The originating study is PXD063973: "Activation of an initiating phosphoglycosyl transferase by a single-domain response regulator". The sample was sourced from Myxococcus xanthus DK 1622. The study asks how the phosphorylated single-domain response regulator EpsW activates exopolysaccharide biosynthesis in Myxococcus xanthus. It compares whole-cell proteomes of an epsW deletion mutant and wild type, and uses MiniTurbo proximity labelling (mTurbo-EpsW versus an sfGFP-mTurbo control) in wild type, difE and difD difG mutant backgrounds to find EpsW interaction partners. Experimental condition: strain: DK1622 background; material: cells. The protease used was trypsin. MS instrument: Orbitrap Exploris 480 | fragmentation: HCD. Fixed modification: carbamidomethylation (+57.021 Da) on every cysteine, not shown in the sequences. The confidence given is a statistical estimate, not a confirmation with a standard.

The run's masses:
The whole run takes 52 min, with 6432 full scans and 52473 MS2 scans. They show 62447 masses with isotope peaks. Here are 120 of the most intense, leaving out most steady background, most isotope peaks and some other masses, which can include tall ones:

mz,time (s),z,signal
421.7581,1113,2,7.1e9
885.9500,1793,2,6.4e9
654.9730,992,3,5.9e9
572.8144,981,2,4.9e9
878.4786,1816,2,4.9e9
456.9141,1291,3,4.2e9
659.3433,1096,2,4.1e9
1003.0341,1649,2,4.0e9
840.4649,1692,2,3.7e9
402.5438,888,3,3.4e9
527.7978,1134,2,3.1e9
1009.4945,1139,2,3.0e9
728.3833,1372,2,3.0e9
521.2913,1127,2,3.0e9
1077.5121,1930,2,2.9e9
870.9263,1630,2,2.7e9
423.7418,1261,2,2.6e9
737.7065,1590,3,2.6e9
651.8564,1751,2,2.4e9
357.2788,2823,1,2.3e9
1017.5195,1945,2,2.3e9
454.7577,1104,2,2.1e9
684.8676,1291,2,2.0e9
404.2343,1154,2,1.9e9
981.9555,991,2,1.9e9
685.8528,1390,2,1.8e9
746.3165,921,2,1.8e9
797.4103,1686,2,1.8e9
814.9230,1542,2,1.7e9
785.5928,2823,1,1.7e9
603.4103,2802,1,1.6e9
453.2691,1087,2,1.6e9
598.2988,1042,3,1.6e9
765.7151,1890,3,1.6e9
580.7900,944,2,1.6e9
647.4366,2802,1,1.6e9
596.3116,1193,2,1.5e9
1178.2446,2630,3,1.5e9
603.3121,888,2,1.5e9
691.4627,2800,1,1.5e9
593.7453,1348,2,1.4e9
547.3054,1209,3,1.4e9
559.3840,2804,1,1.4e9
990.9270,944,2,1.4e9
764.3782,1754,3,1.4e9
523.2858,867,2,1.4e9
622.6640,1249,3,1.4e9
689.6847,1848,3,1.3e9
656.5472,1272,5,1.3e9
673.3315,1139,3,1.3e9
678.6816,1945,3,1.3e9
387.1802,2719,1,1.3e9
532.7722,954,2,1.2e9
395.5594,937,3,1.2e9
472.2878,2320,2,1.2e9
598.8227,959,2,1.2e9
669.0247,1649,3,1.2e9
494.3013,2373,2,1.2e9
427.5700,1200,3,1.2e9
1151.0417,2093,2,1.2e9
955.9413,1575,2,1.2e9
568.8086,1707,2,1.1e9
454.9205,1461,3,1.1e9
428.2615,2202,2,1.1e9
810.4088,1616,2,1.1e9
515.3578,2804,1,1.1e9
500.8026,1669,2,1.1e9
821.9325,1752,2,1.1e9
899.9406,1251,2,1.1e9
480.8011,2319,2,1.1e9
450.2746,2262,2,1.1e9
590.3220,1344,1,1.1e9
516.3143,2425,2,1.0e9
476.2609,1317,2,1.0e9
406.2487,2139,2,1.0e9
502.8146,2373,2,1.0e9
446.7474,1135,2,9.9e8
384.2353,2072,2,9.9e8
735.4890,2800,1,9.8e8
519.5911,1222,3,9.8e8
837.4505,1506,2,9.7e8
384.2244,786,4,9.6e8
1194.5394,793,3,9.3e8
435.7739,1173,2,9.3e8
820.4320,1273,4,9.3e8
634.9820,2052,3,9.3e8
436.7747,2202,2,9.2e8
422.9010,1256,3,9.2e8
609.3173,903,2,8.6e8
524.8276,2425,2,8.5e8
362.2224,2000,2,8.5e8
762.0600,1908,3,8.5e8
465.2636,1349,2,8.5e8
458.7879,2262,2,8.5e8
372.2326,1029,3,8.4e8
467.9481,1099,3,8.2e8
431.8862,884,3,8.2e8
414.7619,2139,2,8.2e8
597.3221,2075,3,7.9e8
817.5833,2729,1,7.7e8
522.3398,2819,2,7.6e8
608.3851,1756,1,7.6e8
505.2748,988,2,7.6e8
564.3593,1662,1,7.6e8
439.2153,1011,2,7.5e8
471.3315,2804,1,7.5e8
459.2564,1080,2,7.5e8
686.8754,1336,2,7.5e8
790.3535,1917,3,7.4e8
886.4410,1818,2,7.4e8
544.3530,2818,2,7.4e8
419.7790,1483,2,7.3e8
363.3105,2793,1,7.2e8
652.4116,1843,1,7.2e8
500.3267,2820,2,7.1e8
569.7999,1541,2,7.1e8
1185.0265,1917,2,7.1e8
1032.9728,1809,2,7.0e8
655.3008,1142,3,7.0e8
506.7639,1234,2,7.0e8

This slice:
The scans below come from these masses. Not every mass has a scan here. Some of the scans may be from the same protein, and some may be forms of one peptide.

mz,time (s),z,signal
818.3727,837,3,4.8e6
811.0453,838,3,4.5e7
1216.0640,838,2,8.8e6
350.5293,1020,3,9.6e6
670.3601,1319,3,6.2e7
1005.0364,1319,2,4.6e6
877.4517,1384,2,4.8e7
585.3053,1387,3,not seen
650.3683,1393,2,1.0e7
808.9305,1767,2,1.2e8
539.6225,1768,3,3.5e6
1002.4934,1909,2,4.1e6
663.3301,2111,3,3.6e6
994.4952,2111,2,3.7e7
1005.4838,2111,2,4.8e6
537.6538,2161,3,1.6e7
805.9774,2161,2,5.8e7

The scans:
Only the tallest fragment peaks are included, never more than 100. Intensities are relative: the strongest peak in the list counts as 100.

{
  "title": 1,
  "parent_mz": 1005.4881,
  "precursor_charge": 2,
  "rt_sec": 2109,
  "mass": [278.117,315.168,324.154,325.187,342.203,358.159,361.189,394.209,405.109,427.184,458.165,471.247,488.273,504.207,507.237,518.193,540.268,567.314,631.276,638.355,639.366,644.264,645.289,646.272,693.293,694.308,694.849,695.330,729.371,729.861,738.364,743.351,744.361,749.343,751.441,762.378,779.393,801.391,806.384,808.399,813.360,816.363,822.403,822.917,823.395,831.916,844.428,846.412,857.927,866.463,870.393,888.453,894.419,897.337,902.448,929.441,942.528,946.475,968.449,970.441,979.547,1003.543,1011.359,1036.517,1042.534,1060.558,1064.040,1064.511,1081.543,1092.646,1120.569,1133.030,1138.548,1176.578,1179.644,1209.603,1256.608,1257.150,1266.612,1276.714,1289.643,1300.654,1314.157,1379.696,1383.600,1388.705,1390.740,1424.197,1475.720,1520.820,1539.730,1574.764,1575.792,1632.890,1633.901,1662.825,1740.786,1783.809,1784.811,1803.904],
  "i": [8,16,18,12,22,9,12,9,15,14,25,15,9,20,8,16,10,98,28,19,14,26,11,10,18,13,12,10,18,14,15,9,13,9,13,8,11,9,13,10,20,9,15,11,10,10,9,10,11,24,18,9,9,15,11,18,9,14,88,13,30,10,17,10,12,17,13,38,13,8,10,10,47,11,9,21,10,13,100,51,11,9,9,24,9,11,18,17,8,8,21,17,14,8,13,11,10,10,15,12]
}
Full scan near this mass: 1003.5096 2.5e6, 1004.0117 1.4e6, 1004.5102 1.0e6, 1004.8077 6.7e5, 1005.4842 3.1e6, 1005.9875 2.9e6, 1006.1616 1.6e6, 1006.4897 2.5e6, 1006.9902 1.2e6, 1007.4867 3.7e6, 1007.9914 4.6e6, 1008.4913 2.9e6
Annotated peaks: no assignments
Top candidate: no reliable match

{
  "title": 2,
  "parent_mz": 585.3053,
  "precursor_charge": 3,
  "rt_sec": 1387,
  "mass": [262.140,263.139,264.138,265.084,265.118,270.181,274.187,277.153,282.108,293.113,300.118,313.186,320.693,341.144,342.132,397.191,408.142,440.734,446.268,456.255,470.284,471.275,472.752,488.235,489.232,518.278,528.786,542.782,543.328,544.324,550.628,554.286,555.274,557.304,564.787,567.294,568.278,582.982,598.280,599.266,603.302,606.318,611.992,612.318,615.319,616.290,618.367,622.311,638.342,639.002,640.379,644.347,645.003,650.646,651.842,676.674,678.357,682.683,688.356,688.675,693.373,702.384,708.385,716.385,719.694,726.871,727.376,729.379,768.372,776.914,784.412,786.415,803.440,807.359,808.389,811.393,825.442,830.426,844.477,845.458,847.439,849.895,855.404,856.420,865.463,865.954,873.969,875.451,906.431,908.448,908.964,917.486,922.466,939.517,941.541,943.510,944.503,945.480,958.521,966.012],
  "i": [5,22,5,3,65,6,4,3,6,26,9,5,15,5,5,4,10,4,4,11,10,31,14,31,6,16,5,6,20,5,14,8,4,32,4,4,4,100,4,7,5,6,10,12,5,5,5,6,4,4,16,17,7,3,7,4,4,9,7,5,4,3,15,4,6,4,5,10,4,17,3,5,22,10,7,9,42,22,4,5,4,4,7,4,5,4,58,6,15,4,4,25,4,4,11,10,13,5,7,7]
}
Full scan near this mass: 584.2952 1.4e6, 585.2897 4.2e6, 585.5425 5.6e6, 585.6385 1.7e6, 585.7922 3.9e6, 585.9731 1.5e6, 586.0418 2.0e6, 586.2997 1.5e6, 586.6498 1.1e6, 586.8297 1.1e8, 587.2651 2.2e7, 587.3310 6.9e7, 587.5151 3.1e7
Annotated peaks: y_2 at 262.140; b_3 at 313.186; y_4 at 488.235; y_10-NH3 2+ at 542.782; y_5-H2O at 598.280; y_5-NH3 at 599.266; y_11-H2O 2+ at 606.318; y_11 2+ at 615.319; y_5 at 616.290; y_6 at 729.379; b_8 at 811.393; y_7 at 830.426; y_8 at 943.510
Top candidate: AQLPDQSAITLQPEDK (prob. 90%)
Probably co-isolated: YEDPSPPHLIRDDYPPALSR (4+, m/z 585.29): b_2 at 293.113; b_3 at 408.142; y_4 at 446.268; y_5 at 543.328; y_6 at 640.379; y_7 at 803.440

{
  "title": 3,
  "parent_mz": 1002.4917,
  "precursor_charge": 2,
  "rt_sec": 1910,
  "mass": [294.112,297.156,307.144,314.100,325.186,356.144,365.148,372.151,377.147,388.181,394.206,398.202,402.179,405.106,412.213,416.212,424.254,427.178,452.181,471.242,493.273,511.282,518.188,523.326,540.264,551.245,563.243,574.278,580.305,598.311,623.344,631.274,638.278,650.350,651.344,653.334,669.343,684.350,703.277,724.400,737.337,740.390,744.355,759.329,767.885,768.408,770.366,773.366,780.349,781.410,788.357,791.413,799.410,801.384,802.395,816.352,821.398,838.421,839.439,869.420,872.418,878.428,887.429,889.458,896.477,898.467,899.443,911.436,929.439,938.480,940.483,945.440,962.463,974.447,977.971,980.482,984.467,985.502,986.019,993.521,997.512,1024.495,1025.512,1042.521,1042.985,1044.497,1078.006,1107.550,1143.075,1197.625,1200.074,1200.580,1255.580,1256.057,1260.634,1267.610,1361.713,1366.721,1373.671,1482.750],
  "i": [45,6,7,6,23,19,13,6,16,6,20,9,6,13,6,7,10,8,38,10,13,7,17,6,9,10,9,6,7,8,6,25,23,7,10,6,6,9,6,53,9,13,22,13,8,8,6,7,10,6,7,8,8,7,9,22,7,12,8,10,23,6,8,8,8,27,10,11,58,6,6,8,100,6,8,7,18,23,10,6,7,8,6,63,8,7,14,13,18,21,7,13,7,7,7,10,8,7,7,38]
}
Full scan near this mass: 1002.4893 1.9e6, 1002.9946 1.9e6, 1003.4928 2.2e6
Annotated peaks: y_3 at 294.112; PQV internal at 325.186; y_4 at 365.148; SAAM[Oxidation] internal at 377.147; y_5-CH4SO at 388.181; CIGA internal at 402.179; DEC internal at 405.106; y_5 at 452.181; b_4 at 471.242; PQVSV internal at 511.282; IDEC internal at 518.188; y_6 at 551.245; y_7-CH4SO at 574.278; b_5 at 631.274; y_7 at 638.278; y_8 at 737.337; b_6 at 744.355; b_7 at 801.384; b_8 at 872.418; y_10-CH4SO at 898.467; b_9-H2O at 911.436; b_9 at 929.439; y_10-NH3 at 945.440; y_10 at 962.463; b_10-H2O at 1024.495; b_10 at 1042.521; y_14 at 1260.634; b_12 at 1267.610; b_13 at 1366.721
Top candidate: IIDECIGAGLPQVSVSAAM[Oxidation]G (prob. 99%)

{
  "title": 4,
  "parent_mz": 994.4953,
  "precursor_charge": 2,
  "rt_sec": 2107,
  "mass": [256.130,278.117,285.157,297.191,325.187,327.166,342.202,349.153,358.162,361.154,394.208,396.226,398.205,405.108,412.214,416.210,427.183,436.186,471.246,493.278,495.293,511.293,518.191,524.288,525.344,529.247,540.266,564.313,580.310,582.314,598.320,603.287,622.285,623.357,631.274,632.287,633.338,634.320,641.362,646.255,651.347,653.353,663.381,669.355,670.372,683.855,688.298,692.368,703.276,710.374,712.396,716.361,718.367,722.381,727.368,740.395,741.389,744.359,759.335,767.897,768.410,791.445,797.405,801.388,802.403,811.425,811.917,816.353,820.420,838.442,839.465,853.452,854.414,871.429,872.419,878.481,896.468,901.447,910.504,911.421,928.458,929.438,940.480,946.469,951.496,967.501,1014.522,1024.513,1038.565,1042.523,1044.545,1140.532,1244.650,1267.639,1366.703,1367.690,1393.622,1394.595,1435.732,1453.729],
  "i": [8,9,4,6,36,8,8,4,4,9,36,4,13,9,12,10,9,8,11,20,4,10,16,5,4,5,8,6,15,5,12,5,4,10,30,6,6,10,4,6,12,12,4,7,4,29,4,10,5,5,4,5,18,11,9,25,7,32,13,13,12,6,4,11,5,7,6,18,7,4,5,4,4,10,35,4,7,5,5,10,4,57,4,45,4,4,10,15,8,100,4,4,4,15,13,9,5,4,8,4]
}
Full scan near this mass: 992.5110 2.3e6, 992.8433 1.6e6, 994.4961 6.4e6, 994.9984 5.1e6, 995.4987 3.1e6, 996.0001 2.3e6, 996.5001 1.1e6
Compared with scan 3, this peptide measures about 15.99 Da lighter. Shared peaks include that scan's b_4, b_5, b_6, b_7, b_8, b_9, b_10 and b_13. Moved by the same mass: scan 3's y_3 to 278.117, y_4 to 349.153, y_5 to 436.186, y_7 to 622.285, y_10 to 946.469.
Annotated peaks: y_3 at 278.117; PQV internal at 325.187; b_3 at 342.202; y_4 at 349.153; IDE internal at 358.162; SAAM internal at 361.154; GLPQ internal at 396.226; DEC internal at 405.108; y_5 at 436.186; b_4 at 471.246; IDEC internal at 518.191; PQVSVS internal at 598.320; y_7 at 622.285; b_5 at 631.274; a_6 at 716.361; b_6 at 744.359; b_7 at 801.388; b_8-H2O at 854.414; b_8 at 872.419; a_9 at 901.447; b_9-H2O at 911.421; y_10-H2O at 928.458; b_9 at 929.438; y_10 at 946.469; a_10 at 1014.522; b_10-H2O at 1024.513; b_10 at 1042.523; b_12 at 1267.639; b_13 at 1366.703; b_14-H2O at 1435.732; b_14 at 1453.729
Top candidate: IIDECIGAGLPQVSVSAAMG (prob. 99%)

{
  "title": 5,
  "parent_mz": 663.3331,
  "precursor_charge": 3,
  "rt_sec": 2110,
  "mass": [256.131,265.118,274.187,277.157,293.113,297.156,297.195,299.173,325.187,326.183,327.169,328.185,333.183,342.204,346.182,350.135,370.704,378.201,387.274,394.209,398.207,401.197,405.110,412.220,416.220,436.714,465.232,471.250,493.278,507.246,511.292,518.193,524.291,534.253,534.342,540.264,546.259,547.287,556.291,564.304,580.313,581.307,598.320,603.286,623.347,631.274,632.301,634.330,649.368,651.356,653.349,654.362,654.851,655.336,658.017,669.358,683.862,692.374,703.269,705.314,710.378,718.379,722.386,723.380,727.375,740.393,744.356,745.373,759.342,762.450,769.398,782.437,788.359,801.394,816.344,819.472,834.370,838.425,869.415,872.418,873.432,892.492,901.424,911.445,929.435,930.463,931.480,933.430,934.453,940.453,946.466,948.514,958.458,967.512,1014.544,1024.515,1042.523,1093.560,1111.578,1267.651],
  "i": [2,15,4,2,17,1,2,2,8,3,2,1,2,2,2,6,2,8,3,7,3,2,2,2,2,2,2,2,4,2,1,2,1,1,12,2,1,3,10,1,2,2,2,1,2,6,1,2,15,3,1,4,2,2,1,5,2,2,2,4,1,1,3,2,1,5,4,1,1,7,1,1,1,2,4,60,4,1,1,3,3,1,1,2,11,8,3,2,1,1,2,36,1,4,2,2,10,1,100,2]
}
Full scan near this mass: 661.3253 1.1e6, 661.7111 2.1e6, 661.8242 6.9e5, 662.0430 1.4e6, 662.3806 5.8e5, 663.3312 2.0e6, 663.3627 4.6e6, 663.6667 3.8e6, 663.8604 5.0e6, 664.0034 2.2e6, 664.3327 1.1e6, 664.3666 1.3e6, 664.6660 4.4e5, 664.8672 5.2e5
The same neutral mass as scan 4, in a different charge state and at about the same time. The peaks in common include that scan's b_5, b_6, b_7, b_8, b_9, b_10, b_12 and y_10.
Annotated peaks: b_3 at 342.204; b_4 at 471.250; b_5 at 631.274; b_6 at 744.356; b_7 at 801.394; b_8 at 872.418; b_9-H2O at 911.445; b_9 at 929.435; y_10 at 946.466; b_10-H2O at 1024.515; b_10 at 1042.523; b_12 at 1267.651
Top candidate: IIDECIGAGLPQVSVSAAMG (prob. 90%)
Probably co-isolated: TIYEGLDFLVR (2+, m/z 663.36): y_2 at 274.187; b_3 at 378.201; y_3 at 387.274; b_4 at 507.246; y_4 at 534.342; y_5 at 649.368; y_6 at 762.450; y_7 at 819.472; y_8 at 948.514; y_9 at 1111.578

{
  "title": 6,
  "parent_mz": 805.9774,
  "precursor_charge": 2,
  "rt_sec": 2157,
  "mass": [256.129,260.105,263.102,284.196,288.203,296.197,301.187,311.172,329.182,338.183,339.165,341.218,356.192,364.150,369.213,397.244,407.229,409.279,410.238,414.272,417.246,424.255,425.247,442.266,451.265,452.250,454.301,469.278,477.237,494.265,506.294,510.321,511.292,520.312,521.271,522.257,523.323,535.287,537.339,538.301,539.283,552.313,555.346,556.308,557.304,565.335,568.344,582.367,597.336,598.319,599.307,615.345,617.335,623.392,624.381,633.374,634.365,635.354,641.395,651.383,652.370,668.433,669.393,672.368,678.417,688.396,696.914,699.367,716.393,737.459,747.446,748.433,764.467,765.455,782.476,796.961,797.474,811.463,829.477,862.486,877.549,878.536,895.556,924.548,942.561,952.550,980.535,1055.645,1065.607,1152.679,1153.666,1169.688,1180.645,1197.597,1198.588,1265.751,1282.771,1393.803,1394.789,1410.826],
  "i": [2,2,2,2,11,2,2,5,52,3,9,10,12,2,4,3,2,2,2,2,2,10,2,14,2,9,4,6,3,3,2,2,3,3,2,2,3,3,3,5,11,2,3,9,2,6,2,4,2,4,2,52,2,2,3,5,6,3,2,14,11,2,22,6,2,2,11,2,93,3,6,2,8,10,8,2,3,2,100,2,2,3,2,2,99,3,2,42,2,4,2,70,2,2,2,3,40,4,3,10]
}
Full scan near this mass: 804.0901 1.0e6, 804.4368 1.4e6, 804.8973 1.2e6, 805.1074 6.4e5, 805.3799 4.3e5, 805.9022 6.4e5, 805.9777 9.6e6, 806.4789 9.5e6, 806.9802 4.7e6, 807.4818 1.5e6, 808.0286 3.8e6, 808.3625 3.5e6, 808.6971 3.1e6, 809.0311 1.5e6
Annotated peaks: y_2 at 288.203; a_3 at 301.187; b_3-H2O at 311.172; b_3 at 329.182; VQL internal at 341.218; QLN internal at 356.192; a_4 at 414.272; y_3 at 417.246; b_4-H2O at 424.255; b_4 at 442.266; LNLL internal at 454.301; QLNL internal at 469.278; b_5-H2O at 538.301; b_5-NH3 at 539.283; b_5 at 556.308; y_5-H2O at 597.336; y_5-NH3 at 598.319; y_5 at 615.345; y_11-NH3 2+ at 633.374; a_6 at 641.395; b_6-H2O at 651.383; b_6-NH3 at 652.370; b_6 at 669.393; y_12-H2O 2+ at 696.914; y_6-NH3 at 699.367; y_6 at 716.393; b_7-H2O at 764.467; b_7-NH3 at 765.455; b_7 at 782.476; y_7-H2O at 811.463; y_7 at 829.477; b_8-H2O at 877.549; b_8-NH3 at 878.536; b_8 at 895.556; y_8-H2O at 924.548; y_8 at 942.561; y_9 at 1055.645; y_10 at 1169.688; y_11-NH3 at 1265.751; y_11 at 1282.771; y_12-NH3 at 1393.803; y_12 at 1410.826
Top candidate: TVQLNLLITPTELR (prob. 99%)

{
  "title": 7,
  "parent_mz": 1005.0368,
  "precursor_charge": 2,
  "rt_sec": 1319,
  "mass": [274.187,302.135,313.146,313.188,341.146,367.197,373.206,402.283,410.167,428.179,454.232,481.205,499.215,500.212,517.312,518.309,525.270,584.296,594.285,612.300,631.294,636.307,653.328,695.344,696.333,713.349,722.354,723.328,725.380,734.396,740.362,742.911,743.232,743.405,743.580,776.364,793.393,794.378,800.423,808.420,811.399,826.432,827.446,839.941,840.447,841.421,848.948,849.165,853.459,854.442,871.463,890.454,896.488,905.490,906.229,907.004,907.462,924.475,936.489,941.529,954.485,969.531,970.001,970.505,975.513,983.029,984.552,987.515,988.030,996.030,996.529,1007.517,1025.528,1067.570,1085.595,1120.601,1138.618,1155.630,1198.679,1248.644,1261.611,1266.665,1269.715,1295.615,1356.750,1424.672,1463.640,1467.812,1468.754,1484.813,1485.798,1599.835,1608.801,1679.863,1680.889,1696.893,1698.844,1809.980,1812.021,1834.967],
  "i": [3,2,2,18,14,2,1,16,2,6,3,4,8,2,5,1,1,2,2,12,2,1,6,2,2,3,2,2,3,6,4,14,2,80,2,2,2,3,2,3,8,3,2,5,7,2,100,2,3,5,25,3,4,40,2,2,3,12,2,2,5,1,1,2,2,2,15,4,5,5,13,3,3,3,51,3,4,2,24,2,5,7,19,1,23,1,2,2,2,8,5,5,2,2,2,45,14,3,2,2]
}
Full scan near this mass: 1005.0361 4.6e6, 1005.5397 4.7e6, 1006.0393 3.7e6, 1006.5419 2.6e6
Against scan 2, the neutral mass is about 255.16 Da heavier. The peaks in common include scan 2's b_3 and b_8. Shifted by that mass: that scan's y_2 to 517.312 (y_4 here), y_4 to 743.405 (y_6 here), y_5 to 871.463 (y_7 here), y_6 to 984.552 (y_8 here), y_7 to 1085.595 (y_9 here).
Annotated peaks: y_2 at 274.187; b_3 at 313.188; PDQ internal at 341.146; SAIT internal at 373.206; y_3 at 402.283; PDQS internal at 428.179; QLPD internal at 454.232; PDQSA internal at 499.215; y_4 at 517.312; b_5 at 525.270; PDQSAI internal at 612.300; b_6-NH3 at 636.307; b_6 at 653.328; b_7-H2O at 722.354; b_7-NH3 at 723.328; y_13-NH3 2+ at 734.396; b_7 at 740.362; y_13 2+ at 742.911; y_6 at 743.405; b_8-H2O at 793.393; b_8-NH3 at 794.378; y_14 2+ at 800.423; b_8 at 811.399; y_15-H2O 2+ at 839.941; y_15-NH3 2+ at 840.447; y_15 2+ at 848.948; y_7-H2O at 853.459; y_7-NH3 at 854.442; y_7 at 871.463; y_16-H2O 2+ at 896.488; y_16 2+ at 905.490; b_9-NH3 at 907.462; b_9 at 924.475; y_17 2+ at 969.531; y_8 at 984.552; parent-H2O 2+ at 996.030; parent-NH3 2+ at 996.529; b_10-H2O at 1007.517; b_10 at 1025.528; y_9-H2O at 1067.570; y_9 at 1085.595; b_11-H2O at 1120.601; b_11 at 1138.618; y_10 at 1198.679; b_12-H2O at 1248.644; b_12 at 1266.665; y_11 at 1269.715; y_12 at 1356.750; y_13 at 1484.813; y_14 at 1599.835; y_15-NH3 at 1679.863; y_15 at 1696.893; y_16 at 1809.980; b_17 at 1834.967
Top candidate: AQLPDQSAITLQPEDKVR (prob. 99%)

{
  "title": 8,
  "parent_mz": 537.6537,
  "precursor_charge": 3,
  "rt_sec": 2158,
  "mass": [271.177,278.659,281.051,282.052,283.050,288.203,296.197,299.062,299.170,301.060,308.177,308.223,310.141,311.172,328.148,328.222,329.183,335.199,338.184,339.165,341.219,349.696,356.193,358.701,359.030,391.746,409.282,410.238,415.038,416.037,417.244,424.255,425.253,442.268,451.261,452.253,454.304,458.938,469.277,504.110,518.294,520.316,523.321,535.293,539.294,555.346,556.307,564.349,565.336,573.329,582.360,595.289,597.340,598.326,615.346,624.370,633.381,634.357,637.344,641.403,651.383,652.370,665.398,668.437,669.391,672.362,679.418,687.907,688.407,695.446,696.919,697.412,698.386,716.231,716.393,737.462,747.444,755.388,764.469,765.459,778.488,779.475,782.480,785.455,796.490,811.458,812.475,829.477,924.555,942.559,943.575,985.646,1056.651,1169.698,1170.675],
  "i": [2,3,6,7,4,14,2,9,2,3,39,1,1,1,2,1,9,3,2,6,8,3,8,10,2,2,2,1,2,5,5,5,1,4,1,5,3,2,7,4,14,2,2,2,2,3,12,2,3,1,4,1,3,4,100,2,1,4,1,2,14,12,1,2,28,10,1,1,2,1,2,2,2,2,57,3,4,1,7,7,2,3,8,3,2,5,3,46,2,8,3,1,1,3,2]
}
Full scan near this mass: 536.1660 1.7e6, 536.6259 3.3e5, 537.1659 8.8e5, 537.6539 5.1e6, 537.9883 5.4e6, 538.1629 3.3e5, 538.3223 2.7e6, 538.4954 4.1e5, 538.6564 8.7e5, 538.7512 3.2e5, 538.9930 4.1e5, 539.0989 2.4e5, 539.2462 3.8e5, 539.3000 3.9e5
The same neutral mass as scan 6, in a different charge state and at about the same time. The peaks in common include scan 6's b_7, y_2, y_3, y_5, y_6, y_7, y_8 and y_10.
Annotated peaks: y_2-NH3 at 271.177; y_2 at 288.203; y_5-H2O 2+ at 299.170; y_5 2+ at 308.177; PTE-H2O internal at 310.141; b_3-H2O at 311.172; PTE internal at 328.148; LIT internal at 328.222; b_3 at 329.183; VQL internal at 341.219; y_6-H2O 2+ at 349.696; QLN internal at 356.193; y_6 2+ at 358.701; y_3 at 417.244; b_4-H2O at 424.255; b_4 at 442.268; LNLL internal at 454.304; QLNL internal at 469.277; y_4 at 518.294; b_5 at 556.307; y_5-H2O at 597.340; y_5-NH3 at 598.326; y_5 at 615.346; y_11-NH3 2+ at 633.381; b_6-H2O at 651.383; b_6-NH3 at 652.370; b_6 at 669.391; y_12-H2O 2+ at 696.919; y_12-NH3 2+ at 697.412; y_6-H2O at 698.386; y_6 at 716.393; b_7-H2O at 764.469; b_7-NH3 at 765.459; b_7 at 782.480; y_7-H2O at 811.458; y_7 at 829.477; y_8-H2O at 924.555; y_8 at 942.559; y_10 at 1169.698
Top candidate: TVQLNLLITPTELR (prob. 99%)

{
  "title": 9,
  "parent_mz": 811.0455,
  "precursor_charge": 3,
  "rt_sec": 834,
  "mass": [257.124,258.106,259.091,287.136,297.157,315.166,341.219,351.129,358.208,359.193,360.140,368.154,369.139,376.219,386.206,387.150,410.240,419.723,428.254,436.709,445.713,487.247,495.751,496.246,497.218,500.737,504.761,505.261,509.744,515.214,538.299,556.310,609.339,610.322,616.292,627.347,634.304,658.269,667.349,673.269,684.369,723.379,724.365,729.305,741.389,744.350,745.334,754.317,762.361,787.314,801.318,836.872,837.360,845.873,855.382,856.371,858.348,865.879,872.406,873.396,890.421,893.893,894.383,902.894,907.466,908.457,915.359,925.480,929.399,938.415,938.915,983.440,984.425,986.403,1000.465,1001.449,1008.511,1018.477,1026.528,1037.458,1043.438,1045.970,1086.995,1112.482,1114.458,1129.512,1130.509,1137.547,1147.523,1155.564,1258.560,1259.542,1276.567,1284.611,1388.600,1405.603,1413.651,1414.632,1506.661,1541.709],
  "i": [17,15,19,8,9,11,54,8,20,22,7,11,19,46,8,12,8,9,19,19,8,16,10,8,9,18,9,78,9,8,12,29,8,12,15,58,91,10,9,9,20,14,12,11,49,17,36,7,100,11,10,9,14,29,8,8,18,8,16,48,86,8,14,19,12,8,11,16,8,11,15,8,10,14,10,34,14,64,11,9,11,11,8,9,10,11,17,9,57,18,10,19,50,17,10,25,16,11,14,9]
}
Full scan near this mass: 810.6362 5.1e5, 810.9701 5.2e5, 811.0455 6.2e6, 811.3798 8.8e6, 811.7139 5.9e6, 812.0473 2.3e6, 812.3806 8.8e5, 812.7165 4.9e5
Annotated peaks: QQ internal at 257.124; EQ internal at 258.106; EE internal at 259.091; SQA internal at 287.136; QVS-H2O internal at 297.157; QVS internal at 315.166; b_3 at 341.219; y_3-H2O at 358.208; y_3-NH3 at 359.193; TEE internal at 360.140; EEQ-H2O internal at 369.139; y_3 at 376.219; VSQA internal at 386.206; EEQ internal at 387.150; b_4-H2O at 410.240; b_4 at 428.254; y_7-H2O 2+ at 436.709; y_7 2+ at 445.713; y_4-H2O at 487.247; y_8-H2O 2+ at 500.737; y_4 at 505.261; y_8 2+ at 509.744; EEQQ internal at 515.214; b_5-H2O at 538.299; b_5 at 556.310; b_6-H2O at 609.339; b_6-NH3 at 610.322; y_5-H2O at 616.292; b_6 at 627.347; y_5 at 634.304; PSTEEE internal at 673.269; b_7 at 684.369; b_8-H2O at 723.379; b_8-NH3 at 724.365; b_8 at 741.389; y_6-H2O at 744.350; y_6-NH3 at 745.334; y_6 at 762.361; y_14-H2O 2+ at 836.872; y_14-NH3 2+ at 837.360; y_14 2+ at 845.873; y_15-NH3 2+ at 865.879; y_7-H2O at 872.406; y_7-NH3 at 873.396; y_7 at 890.421; y_16-H2O 2+ at 893.893; y_16-NH3 2+ at 894.383; y_16 2+ at 902.894; b_10-H2O at 907.466; b_10-NH3 at 908.457; b_10 at 925.480; y_17 2+ at 938.415; y_17 2+ isotope at 938.915; y_8-H2O at 1000.465; y_8-NH3 at 1001.449; b_11-H2O at 1008.511; y_8 at 1018.477; b_11 at 1026.528; y_19 2+ at 1045.970; y_9-H2O at 1129.512; b_12-H2O at 1137.547; y_9 at 1147.523; b_12 at 1155.564; y_10-H2O at 1258.560; y_10-NH3 at 1259.542; y_10 at 1276.567; b_13 at 1284.611; y_11 at 1405.603; b_14 at 1413.651; y_12 at 1506.661; b_15 at 1541.709
Top candidate: LQVSQAGGPSTEEEQQQEEQTK (prob. 99%)

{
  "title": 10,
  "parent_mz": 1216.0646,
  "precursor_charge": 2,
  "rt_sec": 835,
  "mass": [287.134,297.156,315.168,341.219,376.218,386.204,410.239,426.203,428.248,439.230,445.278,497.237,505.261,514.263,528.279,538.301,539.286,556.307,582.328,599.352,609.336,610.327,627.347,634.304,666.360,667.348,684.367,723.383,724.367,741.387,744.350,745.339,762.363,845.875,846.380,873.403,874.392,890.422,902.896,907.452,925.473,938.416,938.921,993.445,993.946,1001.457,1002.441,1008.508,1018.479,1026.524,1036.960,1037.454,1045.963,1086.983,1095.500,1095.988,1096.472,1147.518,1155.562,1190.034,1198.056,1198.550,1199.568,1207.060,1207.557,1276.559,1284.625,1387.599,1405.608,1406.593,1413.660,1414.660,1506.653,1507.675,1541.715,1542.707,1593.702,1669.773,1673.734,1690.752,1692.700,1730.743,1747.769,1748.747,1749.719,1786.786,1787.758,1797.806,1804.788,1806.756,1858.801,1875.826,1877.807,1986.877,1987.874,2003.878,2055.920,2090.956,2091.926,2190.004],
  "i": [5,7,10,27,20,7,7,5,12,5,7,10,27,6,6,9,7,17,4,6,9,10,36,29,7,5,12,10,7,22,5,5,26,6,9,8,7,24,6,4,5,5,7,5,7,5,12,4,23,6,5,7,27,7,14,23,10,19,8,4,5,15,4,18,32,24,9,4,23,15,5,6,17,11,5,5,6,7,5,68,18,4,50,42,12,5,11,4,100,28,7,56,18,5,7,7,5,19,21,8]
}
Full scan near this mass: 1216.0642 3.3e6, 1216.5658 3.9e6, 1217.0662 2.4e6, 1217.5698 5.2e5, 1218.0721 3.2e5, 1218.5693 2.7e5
The same neutral mass as scan 9, in a different charge state and at about the same time. Shared peaks include scan 9's y_9, y_10, y_11, y_12, y_14 2+, y_16 2+, y_17 2+ and y_19 2+.
Annotated peaks: SQA internal at 287.134; QVS-H2O internal at 297.156; QVS internal at 315.168; b_3 at 341.219; y_3 at 376.218; VSQA internal at 386.204; b_4-H2O at 410.239; b_4 at 428.248; y_4 at 505.261; b_5-H2O at 538.301; b_5-NH3 at 539.286; b_5 at 556.307; a_6 at 599.352; b_6-H2O at 609.336; b_6-NH3 at 610.327; b_6 at 627.347; y_5 at 634.304; b_7-H2O at 666.360; b_7-NH3 at 667.348; b_7 at 684.367; b_8-H2O at 723.383; b_8-NH3 at 724.367; b_8 at 741.387; y_6-H2O at 744.350; y_6-NH3 at 745.339; y_6 at 762.363; y_14 2+ at 845.875; y_14 2+ isotope at 846.380; y_7-NH3 at 873.403; y_15 2+ at 874.392; y_7 at 890.422; y_16 2+ at 902.896; b_10-H2O at 907.452; b_10 at 925.473; y_17 2+ at 938.416; y_17 2+ isotope at 938.921; y_18-H2O 2+ at 993.445; y_18-NH3 2+ at 993.946; y_8-NH3 at 1001.457; y_18 2+ at 1002.441; b_11-H2O at 1008.508; y_8 at 1018.479; b_11 at 1026.524; y_19-H2O 2+ at 1036.960; y_19-NH3 2+ at 1037.454; y_19 2+ at 1045.963; y_20-NH3 2+ at 1086.983; y_20 2+ at 1095.500; y_9 at 1147.518; b_12 at 1155.562; parent-H2O 2+ at 1207.060; parent-NH3 2+ at 1207.557; y_10 at 1276.559; b_13 at 1284.625; y_11-H2O at 1387.599; y_11 at 1405.608; b_14 at 1413.660; b_14 isotope at 1414.660; y_12 at 1506.653; b_15 at 1541.715; b_15 isotope at 1542.707; y_13 at 1593.702; b_16 at 1669.773; y_14-NH3 at 1673.734; y_14 at 1690.752; y_15-NH3 at 1730.743; y_15 at 1747.769; y_16-H2O at 1786.786; y_16-NH3 at 1787.758; b_17 at 1797.806; y_16 at 1804.788; y_17-NH3 at 1858.801; y_17 at 1875.826; y_18-NH3 at 1986.877; y_18-NH3 isotope at 1987.874; y_18 at 2003.878; b_19 at 2055.920; y_20 at 2190.004
Top candidate: LQVSQAGGPSTEEEQQQEEQTK (prob. 99%)

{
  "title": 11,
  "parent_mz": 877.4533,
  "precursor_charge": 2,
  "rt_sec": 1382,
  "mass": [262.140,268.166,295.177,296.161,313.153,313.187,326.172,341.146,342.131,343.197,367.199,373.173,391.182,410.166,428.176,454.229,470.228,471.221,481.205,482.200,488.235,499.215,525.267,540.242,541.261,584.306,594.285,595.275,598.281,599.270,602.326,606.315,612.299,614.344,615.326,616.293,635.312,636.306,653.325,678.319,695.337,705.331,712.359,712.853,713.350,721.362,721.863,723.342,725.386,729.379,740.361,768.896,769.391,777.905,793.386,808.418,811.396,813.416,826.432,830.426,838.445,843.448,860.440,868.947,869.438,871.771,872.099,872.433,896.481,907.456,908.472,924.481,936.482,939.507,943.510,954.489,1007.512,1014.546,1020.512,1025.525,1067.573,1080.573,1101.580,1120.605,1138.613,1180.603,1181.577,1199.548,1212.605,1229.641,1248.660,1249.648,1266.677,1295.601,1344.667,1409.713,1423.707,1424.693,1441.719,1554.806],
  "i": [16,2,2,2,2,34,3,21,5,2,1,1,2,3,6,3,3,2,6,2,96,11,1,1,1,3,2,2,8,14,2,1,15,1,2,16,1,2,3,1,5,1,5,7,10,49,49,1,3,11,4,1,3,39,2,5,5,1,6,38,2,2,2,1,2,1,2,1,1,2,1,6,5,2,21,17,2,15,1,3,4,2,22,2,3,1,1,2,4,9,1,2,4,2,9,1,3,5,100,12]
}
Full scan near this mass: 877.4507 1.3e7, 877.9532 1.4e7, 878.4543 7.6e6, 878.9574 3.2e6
The same neutral mass as scan 2, in a different charge state and at about the same time. Shared peaks include that scan's b_8, y_2, y_4, y_5, y_6, y_7, y_8 and y_11 2+.
Annotated peaks: y_2 at 262.140; b_3-H2O at 295.177; b_3-NH3 at 296.161; b_3 at 313.187; LPD internal at 326.172; PDQ internal at 341.146; PED internal at 342.131; TLQ internal at 343.197; y_3-H2O at 373.173; y_3 at 391.182; PDQS internal at 428.176; QLPD internal at 454.229; y_4-H2O at 470.228; y_4 at 488.235; PDQSA internal at 499.215; b_5 at 525.267; y_5-H2O at 598.281; y_5-NH3 at 599.270; y_11-H2O 2+ at 606.315; PDQSAI internal at 612.299; y_11 2+ at 615.326; y_5 at 616.293; b_6-H2O at 635.312; b_6-NH3 at 636.306; b_6 at 653.325; y_6-NH3 at 712.359; y_13-NH3 2+ at 712.853; y_13-NH3 2+ isotope at 713.350; y_13 2+ at 721.362; y_13 2+ isotope at 721.863; y_6 at 729.379; b_7 at 740.361; y_14-H2O 2+ at 768.896; y_14-NH3 2+ at 769.391; y_14 2+ at 777.905; b_8-H2O at 793.386; b_8 at 811.396; y_7 at 830.426; parent-NH3 2+ at 868.947; a_9 at 896.481; b_9-NH3 at 907.456; b_9 at 924.481; y_8 at 943.510; b_10-H2O at 1007.512; y_9 at 1014.546; b_10 at 1025.525; y_10 at 1101.580; b_11-H2O at 1120.605; b_11 at 1138.613; y_11-NH3 at 1212.605; y_11 at 1229.641; b_12-H2O at 1248.660; b_12-NH3 at 1249.648; b_12 at 1266.677; y_12 at 1344.667; y_13-H2O at 1423.707; y_13-NH3 at 1424.693; y_13 at 1441.719; y_14 at 1554.806
Top candidate: AQLPDQSAITLQPEDK (prob. 99%)

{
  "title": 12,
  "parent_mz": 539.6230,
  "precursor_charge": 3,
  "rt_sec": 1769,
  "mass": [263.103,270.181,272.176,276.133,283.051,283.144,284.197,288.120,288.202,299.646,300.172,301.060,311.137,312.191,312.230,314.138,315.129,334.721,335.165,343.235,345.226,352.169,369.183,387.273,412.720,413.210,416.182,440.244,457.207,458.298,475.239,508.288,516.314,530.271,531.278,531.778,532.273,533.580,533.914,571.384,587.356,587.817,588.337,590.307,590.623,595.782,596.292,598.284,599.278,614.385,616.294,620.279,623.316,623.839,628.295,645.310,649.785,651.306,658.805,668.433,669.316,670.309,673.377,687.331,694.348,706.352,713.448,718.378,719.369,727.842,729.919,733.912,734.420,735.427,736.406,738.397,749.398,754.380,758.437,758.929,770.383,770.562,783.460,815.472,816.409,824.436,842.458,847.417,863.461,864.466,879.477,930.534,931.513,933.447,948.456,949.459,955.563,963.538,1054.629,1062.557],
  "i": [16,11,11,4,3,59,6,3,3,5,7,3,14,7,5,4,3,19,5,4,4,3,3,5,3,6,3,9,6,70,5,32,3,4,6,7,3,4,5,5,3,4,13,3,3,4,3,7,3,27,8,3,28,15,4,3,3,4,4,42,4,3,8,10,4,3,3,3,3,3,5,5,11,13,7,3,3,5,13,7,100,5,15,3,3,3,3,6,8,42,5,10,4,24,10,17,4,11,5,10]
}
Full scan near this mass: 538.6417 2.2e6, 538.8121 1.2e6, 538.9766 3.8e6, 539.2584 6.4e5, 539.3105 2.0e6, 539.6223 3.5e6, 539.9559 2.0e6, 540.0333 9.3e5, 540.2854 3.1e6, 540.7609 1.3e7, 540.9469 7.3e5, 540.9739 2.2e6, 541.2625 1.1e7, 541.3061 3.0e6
Annotated peaks: TAD internal at 288.120; PLT internal at 312.191; ADQ internal at 315.129; y_6 2+ at 334.721; y_3-H2O at 343.235; y_4 at 458.298; y_5 at 571.384; b_6-H2O at 598.284; b_6 at 616.294; y_6 at 668.433; b_7-H2O at 669.316; b_7-NH3 at 670.309; b_7 at 687.331; y_7 at 783.460; y_8 at 930.534
Top candidate: LTADQSAFDPIPLTK (prob. 90%)

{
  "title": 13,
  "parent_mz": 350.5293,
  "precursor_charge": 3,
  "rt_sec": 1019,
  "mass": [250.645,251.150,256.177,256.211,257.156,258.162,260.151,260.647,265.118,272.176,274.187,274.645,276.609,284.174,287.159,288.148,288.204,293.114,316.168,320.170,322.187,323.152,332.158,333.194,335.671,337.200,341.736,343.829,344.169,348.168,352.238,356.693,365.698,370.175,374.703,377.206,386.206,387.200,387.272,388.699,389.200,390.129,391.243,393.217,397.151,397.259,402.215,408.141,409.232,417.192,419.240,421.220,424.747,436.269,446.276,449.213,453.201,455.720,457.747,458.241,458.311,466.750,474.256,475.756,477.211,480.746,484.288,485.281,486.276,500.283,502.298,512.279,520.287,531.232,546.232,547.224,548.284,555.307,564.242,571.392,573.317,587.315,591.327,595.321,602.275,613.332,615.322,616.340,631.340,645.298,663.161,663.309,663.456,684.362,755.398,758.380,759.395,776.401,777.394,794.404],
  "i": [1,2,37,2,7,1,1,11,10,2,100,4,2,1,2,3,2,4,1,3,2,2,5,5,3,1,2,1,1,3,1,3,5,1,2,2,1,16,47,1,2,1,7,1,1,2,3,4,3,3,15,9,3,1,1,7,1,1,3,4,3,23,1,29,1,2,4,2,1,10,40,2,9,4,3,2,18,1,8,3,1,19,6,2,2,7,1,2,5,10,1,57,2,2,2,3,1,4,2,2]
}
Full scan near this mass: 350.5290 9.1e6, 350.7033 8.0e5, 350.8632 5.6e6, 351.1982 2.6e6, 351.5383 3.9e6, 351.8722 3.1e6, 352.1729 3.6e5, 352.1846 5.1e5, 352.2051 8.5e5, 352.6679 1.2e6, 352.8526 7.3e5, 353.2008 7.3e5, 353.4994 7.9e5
Annotated peaks: b_2 at 256.177; YE-CO internal at 265.118; y_2 at 274.187; b_4 2+ at 274.645; YE internal at 293.114; RY internal at 320.170; b_5-H2O 2+ at 323.152; b_5 2+ at 332.158; y_3 at 387.272; b_6 2+ at 388.699; YED-H2O internal at 390.129; a_3 at 391.243; b_3-NH3 at 402.215; YED internal at 408.141; b_3 at 419.240; RYE internal at 449.213; y_7-H2O 2+ at 466.750; y_7 2+ at 475.756; y_4-H2O at 484.288; y_4 at 502.298; a_4 at 520.287; b_4 at 548.284; RYED internal at 564.242; y_5-H2O at 613.332; y_5 at 631.340; b_5-H2O at 645.298; b_5 at 663.309; b_6-H2O at 758.380; b_6 at 776.401; y_6 at 794.404
Top candidate: VRYEDLVR (prob. 99%)

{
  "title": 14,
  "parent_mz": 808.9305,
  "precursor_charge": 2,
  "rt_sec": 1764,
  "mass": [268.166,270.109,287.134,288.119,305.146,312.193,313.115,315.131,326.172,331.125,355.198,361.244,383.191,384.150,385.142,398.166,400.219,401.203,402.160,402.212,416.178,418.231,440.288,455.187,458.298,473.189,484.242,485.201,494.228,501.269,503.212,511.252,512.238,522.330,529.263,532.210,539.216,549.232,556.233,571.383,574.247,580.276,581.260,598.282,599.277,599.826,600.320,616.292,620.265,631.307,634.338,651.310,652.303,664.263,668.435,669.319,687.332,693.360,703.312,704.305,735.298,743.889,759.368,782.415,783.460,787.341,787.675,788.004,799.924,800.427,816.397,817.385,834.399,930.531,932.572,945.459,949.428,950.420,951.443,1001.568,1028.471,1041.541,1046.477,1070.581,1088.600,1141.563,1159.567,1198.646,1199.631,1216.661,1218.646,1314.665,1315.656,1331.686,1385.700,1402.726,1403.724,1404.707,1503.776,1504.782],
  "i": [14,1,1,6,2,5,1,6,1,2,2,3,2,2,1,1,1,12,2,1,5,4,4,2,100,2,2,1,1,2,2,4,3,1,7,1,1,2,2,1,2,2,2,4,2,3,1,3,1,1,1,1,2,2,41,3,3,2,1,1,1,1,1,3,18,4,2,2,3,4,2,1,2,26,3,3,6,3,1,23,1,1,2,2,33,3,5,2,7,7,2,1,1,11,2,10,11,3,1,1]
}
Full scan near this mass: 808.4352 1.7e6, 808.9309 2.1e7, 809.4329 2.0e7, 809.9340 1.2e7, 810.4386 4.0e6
The same neutral mass as scan 12, in a different charge state and at about the same time. Recurring here: scan 12's b_6, b_7, y_4, y_5, y_6, y_7 and y_8.
Annotated peaks: b_3-H2O at 268.166; TAD-H2O internal at 270.109; QSA internal at 287.134; TAD internal at 288.119; PLT internal at 312.193; DQS-H2O internal at 313.115; ADQ internal at 315.131; DPI internal at 326.172; DQS internal at 331.125; y_3 at 361.244; b_4-H2O at 383.191; b_4 at 401.203; ADQS internal at 402.160; TADQ internal at 416.178; y_4-H2O at 440.288; y_4 at 458.298; a_5 at 501.269; b_5-H2O at 511.252; b_5-NH3 at 512.238; PIPLT internal at 522.330; b_5 at 529.263; y_5 at 571.383; b_6-H2O at 598.282; y_11-H2O 2+ at 599.826; y_11-NH3 2+ at 600.320; b_6 at 616.292; y_6 at 668.435; b_7-H2O at 669.319; b_7 at 687.332; y_7 at 783.460; parent-H2O 2+ at 799.924; parent-H2O 2+ isotope at 800.427; b_8-H2O at 816.397; b_8 at 834.399; y_8 at 930.531; b_9 at 949.428; y_9 at 1001.568; b_10-H2O at 1028.471; b_10 at 1046.477; y_10-H2O at 1070.581; y_10 at 1088.600; b_11-H2O at 1141.563; b_11 at 1159.567; y_11-H2O at 1198.646; y_11-NH3 at 1199.631; y_11 at 1216.661; y_12-NH3 at 1314.665; y_12 at 1331.686; y_13-NH3 at 1385.700; y_13 at 1402.726; y_13 isotope at 1403.724; y_14 at 1503.776; y_14 isotope at 1504.782
Top candidate: LTADQSAFDPIPLTK (prob. 99%)

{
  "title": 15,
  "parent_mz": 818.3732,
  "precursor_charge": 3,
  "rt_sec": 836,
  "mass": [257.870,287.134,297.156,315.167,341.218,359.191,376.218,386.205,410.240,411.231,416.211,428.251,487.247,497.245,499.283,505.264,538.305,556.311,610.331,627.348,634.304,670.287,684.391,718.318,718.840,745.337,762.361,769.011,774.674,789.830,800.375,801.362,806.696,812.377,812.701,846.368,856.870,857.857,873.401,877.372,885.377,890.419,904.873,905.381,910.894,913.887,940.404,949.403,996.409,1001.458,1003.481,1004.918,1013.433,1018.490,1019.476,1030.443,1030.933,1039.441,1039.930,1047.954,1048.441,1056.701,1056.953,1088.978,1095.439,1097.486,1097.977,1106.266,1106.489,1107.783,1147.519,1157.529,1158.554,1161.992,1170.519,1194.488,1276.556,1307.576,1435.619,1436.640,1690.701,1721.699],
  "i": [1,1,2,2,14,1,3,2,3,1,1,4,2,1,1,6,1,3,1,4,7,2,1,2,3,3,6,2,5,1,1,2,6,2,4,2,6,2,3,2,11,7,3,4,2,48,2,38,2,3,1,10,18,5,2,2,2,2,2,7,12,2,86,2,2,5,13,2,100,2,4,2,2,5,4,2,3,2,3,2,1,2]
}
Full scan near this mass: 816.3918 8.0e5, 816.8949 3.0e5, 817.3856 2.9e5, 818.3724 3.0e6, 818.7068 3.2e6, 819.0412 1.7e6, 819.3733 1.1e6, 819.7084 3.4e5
Against scan 9, this peptide measures about 21.98 Da heavier. Shared peaks include scan 9's y_3, y_4, y_5, y_6, y_7, y_8, y_9 and y_10. Shifted by that mass, divided by the ion's charge: that scan's b_14 to 1435.619, y_14 2+ to 856.870, y_16 2+ to 913.887, y_17 2+ to 949.403, y_19 2+ to 1056.953.
Annotated peaks: SQA internal at 287.134; QVS-H2O internal at 297.156; QVS internal at 315.167; b_3 at 341.218; y_3-NH3 at 359.191; y_3 at 376.218; VSQA internal at 386.205; b_4-H2O at 410.240; b_4-NH3 at 411.231; b_4 at 428.251; y_4-H2O at 487.247; y_4 at 505.264; b_5-H2O at 538.305; b_5 at 556.311; b_6-NH3 at 610.331; b_6 at 627.348; y_5 at 634.304; y_6-NH3 at 745.337; y_6 at 762.361; parent-H2O 3+ at 812.377; parent-NH3 3+ at 812.701; y_14 2+ at 856.870; y_7-NH3 at 873.401; y_15 2+ at 885.377; y_7 at 890.419; y_16-H2O 2+ at 904.873; y_16-NH3 2+ at 905.381; y_16 2+ at 913.887; y_17-H2O 2+ at 940.404; y_17 2+ at 949.403; y_8-NH3 at 1001.458; y_18-NH3 2+ at 1004.918; y_18 2+ at 1013.433; y_8 at 1018.490; y_19-H2O 2+ at 1047.954; y_19-NH3 2+ at 1048.441; y_19 2+ at 1056.953; y_20-H2O 2+ at 1097.486; y_20-NH3 2+ at 1097.977; y_20 2+ at 1106.489; y_9 at 1147.519; y_21-NH3 2+ at 1161.992; y_21 2+ at 1170.519; y_10 at 1276.556; b_14 at 1435.619
Top candidate: LQVSQAGGPSTEEEQQQEEQTK and a sodium ion in place of a proton (+21.982 Da), position not fixed by the fragments (prob. 90%)

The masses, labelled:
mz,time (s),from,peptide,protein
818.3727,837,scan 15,"LQVSQAGGPSTEEEQQQEEQTK, carrying a sodium ion in place of a proton (+21.982 Da) at an undetermined site","Biopolymer transport protein, ExbD/TolR family (Q1CX95)"
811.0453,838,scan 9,LQVSQAGGPSTEEEQQQEEQTK,"Biopolymer transport protein, ExbD/TolR family (Q1CX95)"
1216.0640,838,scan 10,LQVSQAGGPSTEEEQQQEEQTK,"Biopolymer transport protein, ExbD/TolR family (Q1CX95)"
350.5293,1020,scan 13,VRYEDLVR,"Biopolymer transport protein, ExbD/TolR family (Q1CX95)"
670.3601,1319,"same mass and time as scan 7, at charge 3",AQLPDQSAITLQPEDKVR,"Biopolymer transport protein, ExbD/TolR family (Q1CX95)"
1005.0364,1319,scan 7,AQLPDQSAITLQPEDKVR,"Biopolymer transport protein, ExbD/TolR family (Q1CX95)"
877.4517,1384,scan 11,AQLPDQSAITLQPEDK,"Biopolymer transport protein, ExbD/TolR family (Q1CX95)"
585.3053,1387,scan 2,AQLPDQSAITLQPEDK,"Biopolymer transport protein, ExbD/TolR family (Q1CX95)"
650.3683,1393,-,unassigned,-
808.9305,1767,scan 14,LTADQSAFDPIPLTK,"Biopolymer transport protein, ExbD/TolR family (Q1CX95)"
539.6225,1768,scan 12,LTADQSAFDPIPLTK,"Biopolymer transport protein, ExbD/TolR family (Q1CX95)"
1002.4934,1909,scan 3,IIDECIGAGLPQVSVSAAM[Oxidation]G,"Biopolymer transport protein, ExbD/TolR family (Q1CX95)"
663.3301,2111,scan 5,IIDECIGAGLPQVSVSAAMG,"Biopolymer transport protein, ExbD/TolR family (Q1CX95)"
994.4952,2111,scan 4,IIDECIGAGLPQVSVSAAMG,"Biopolymer transport protein, ExbD/TolR family (Q1CX95)"
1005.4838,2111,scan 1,unassigned,-
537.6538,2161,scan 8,TVQLNLLITPTELR,"Biopolymer transport protein, ExbD/TolR family (Q1CX95)"
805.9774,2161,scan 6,TVQLNLLITPTELR,"Biopolymer transport protein, ExbD/TolR family (Q1CX95)"

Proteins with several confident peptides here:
- Scans 2, 3, 4, 5, 6, 7, 8, 9, 10, 11, 12, 13, 14 and 15: 7 peptides of Biopolymer transport protein, ExbD/TolR family (MXAN_6861, Q1CX95). These scans cover residues 49-99 and 119-162 of its 162 residues.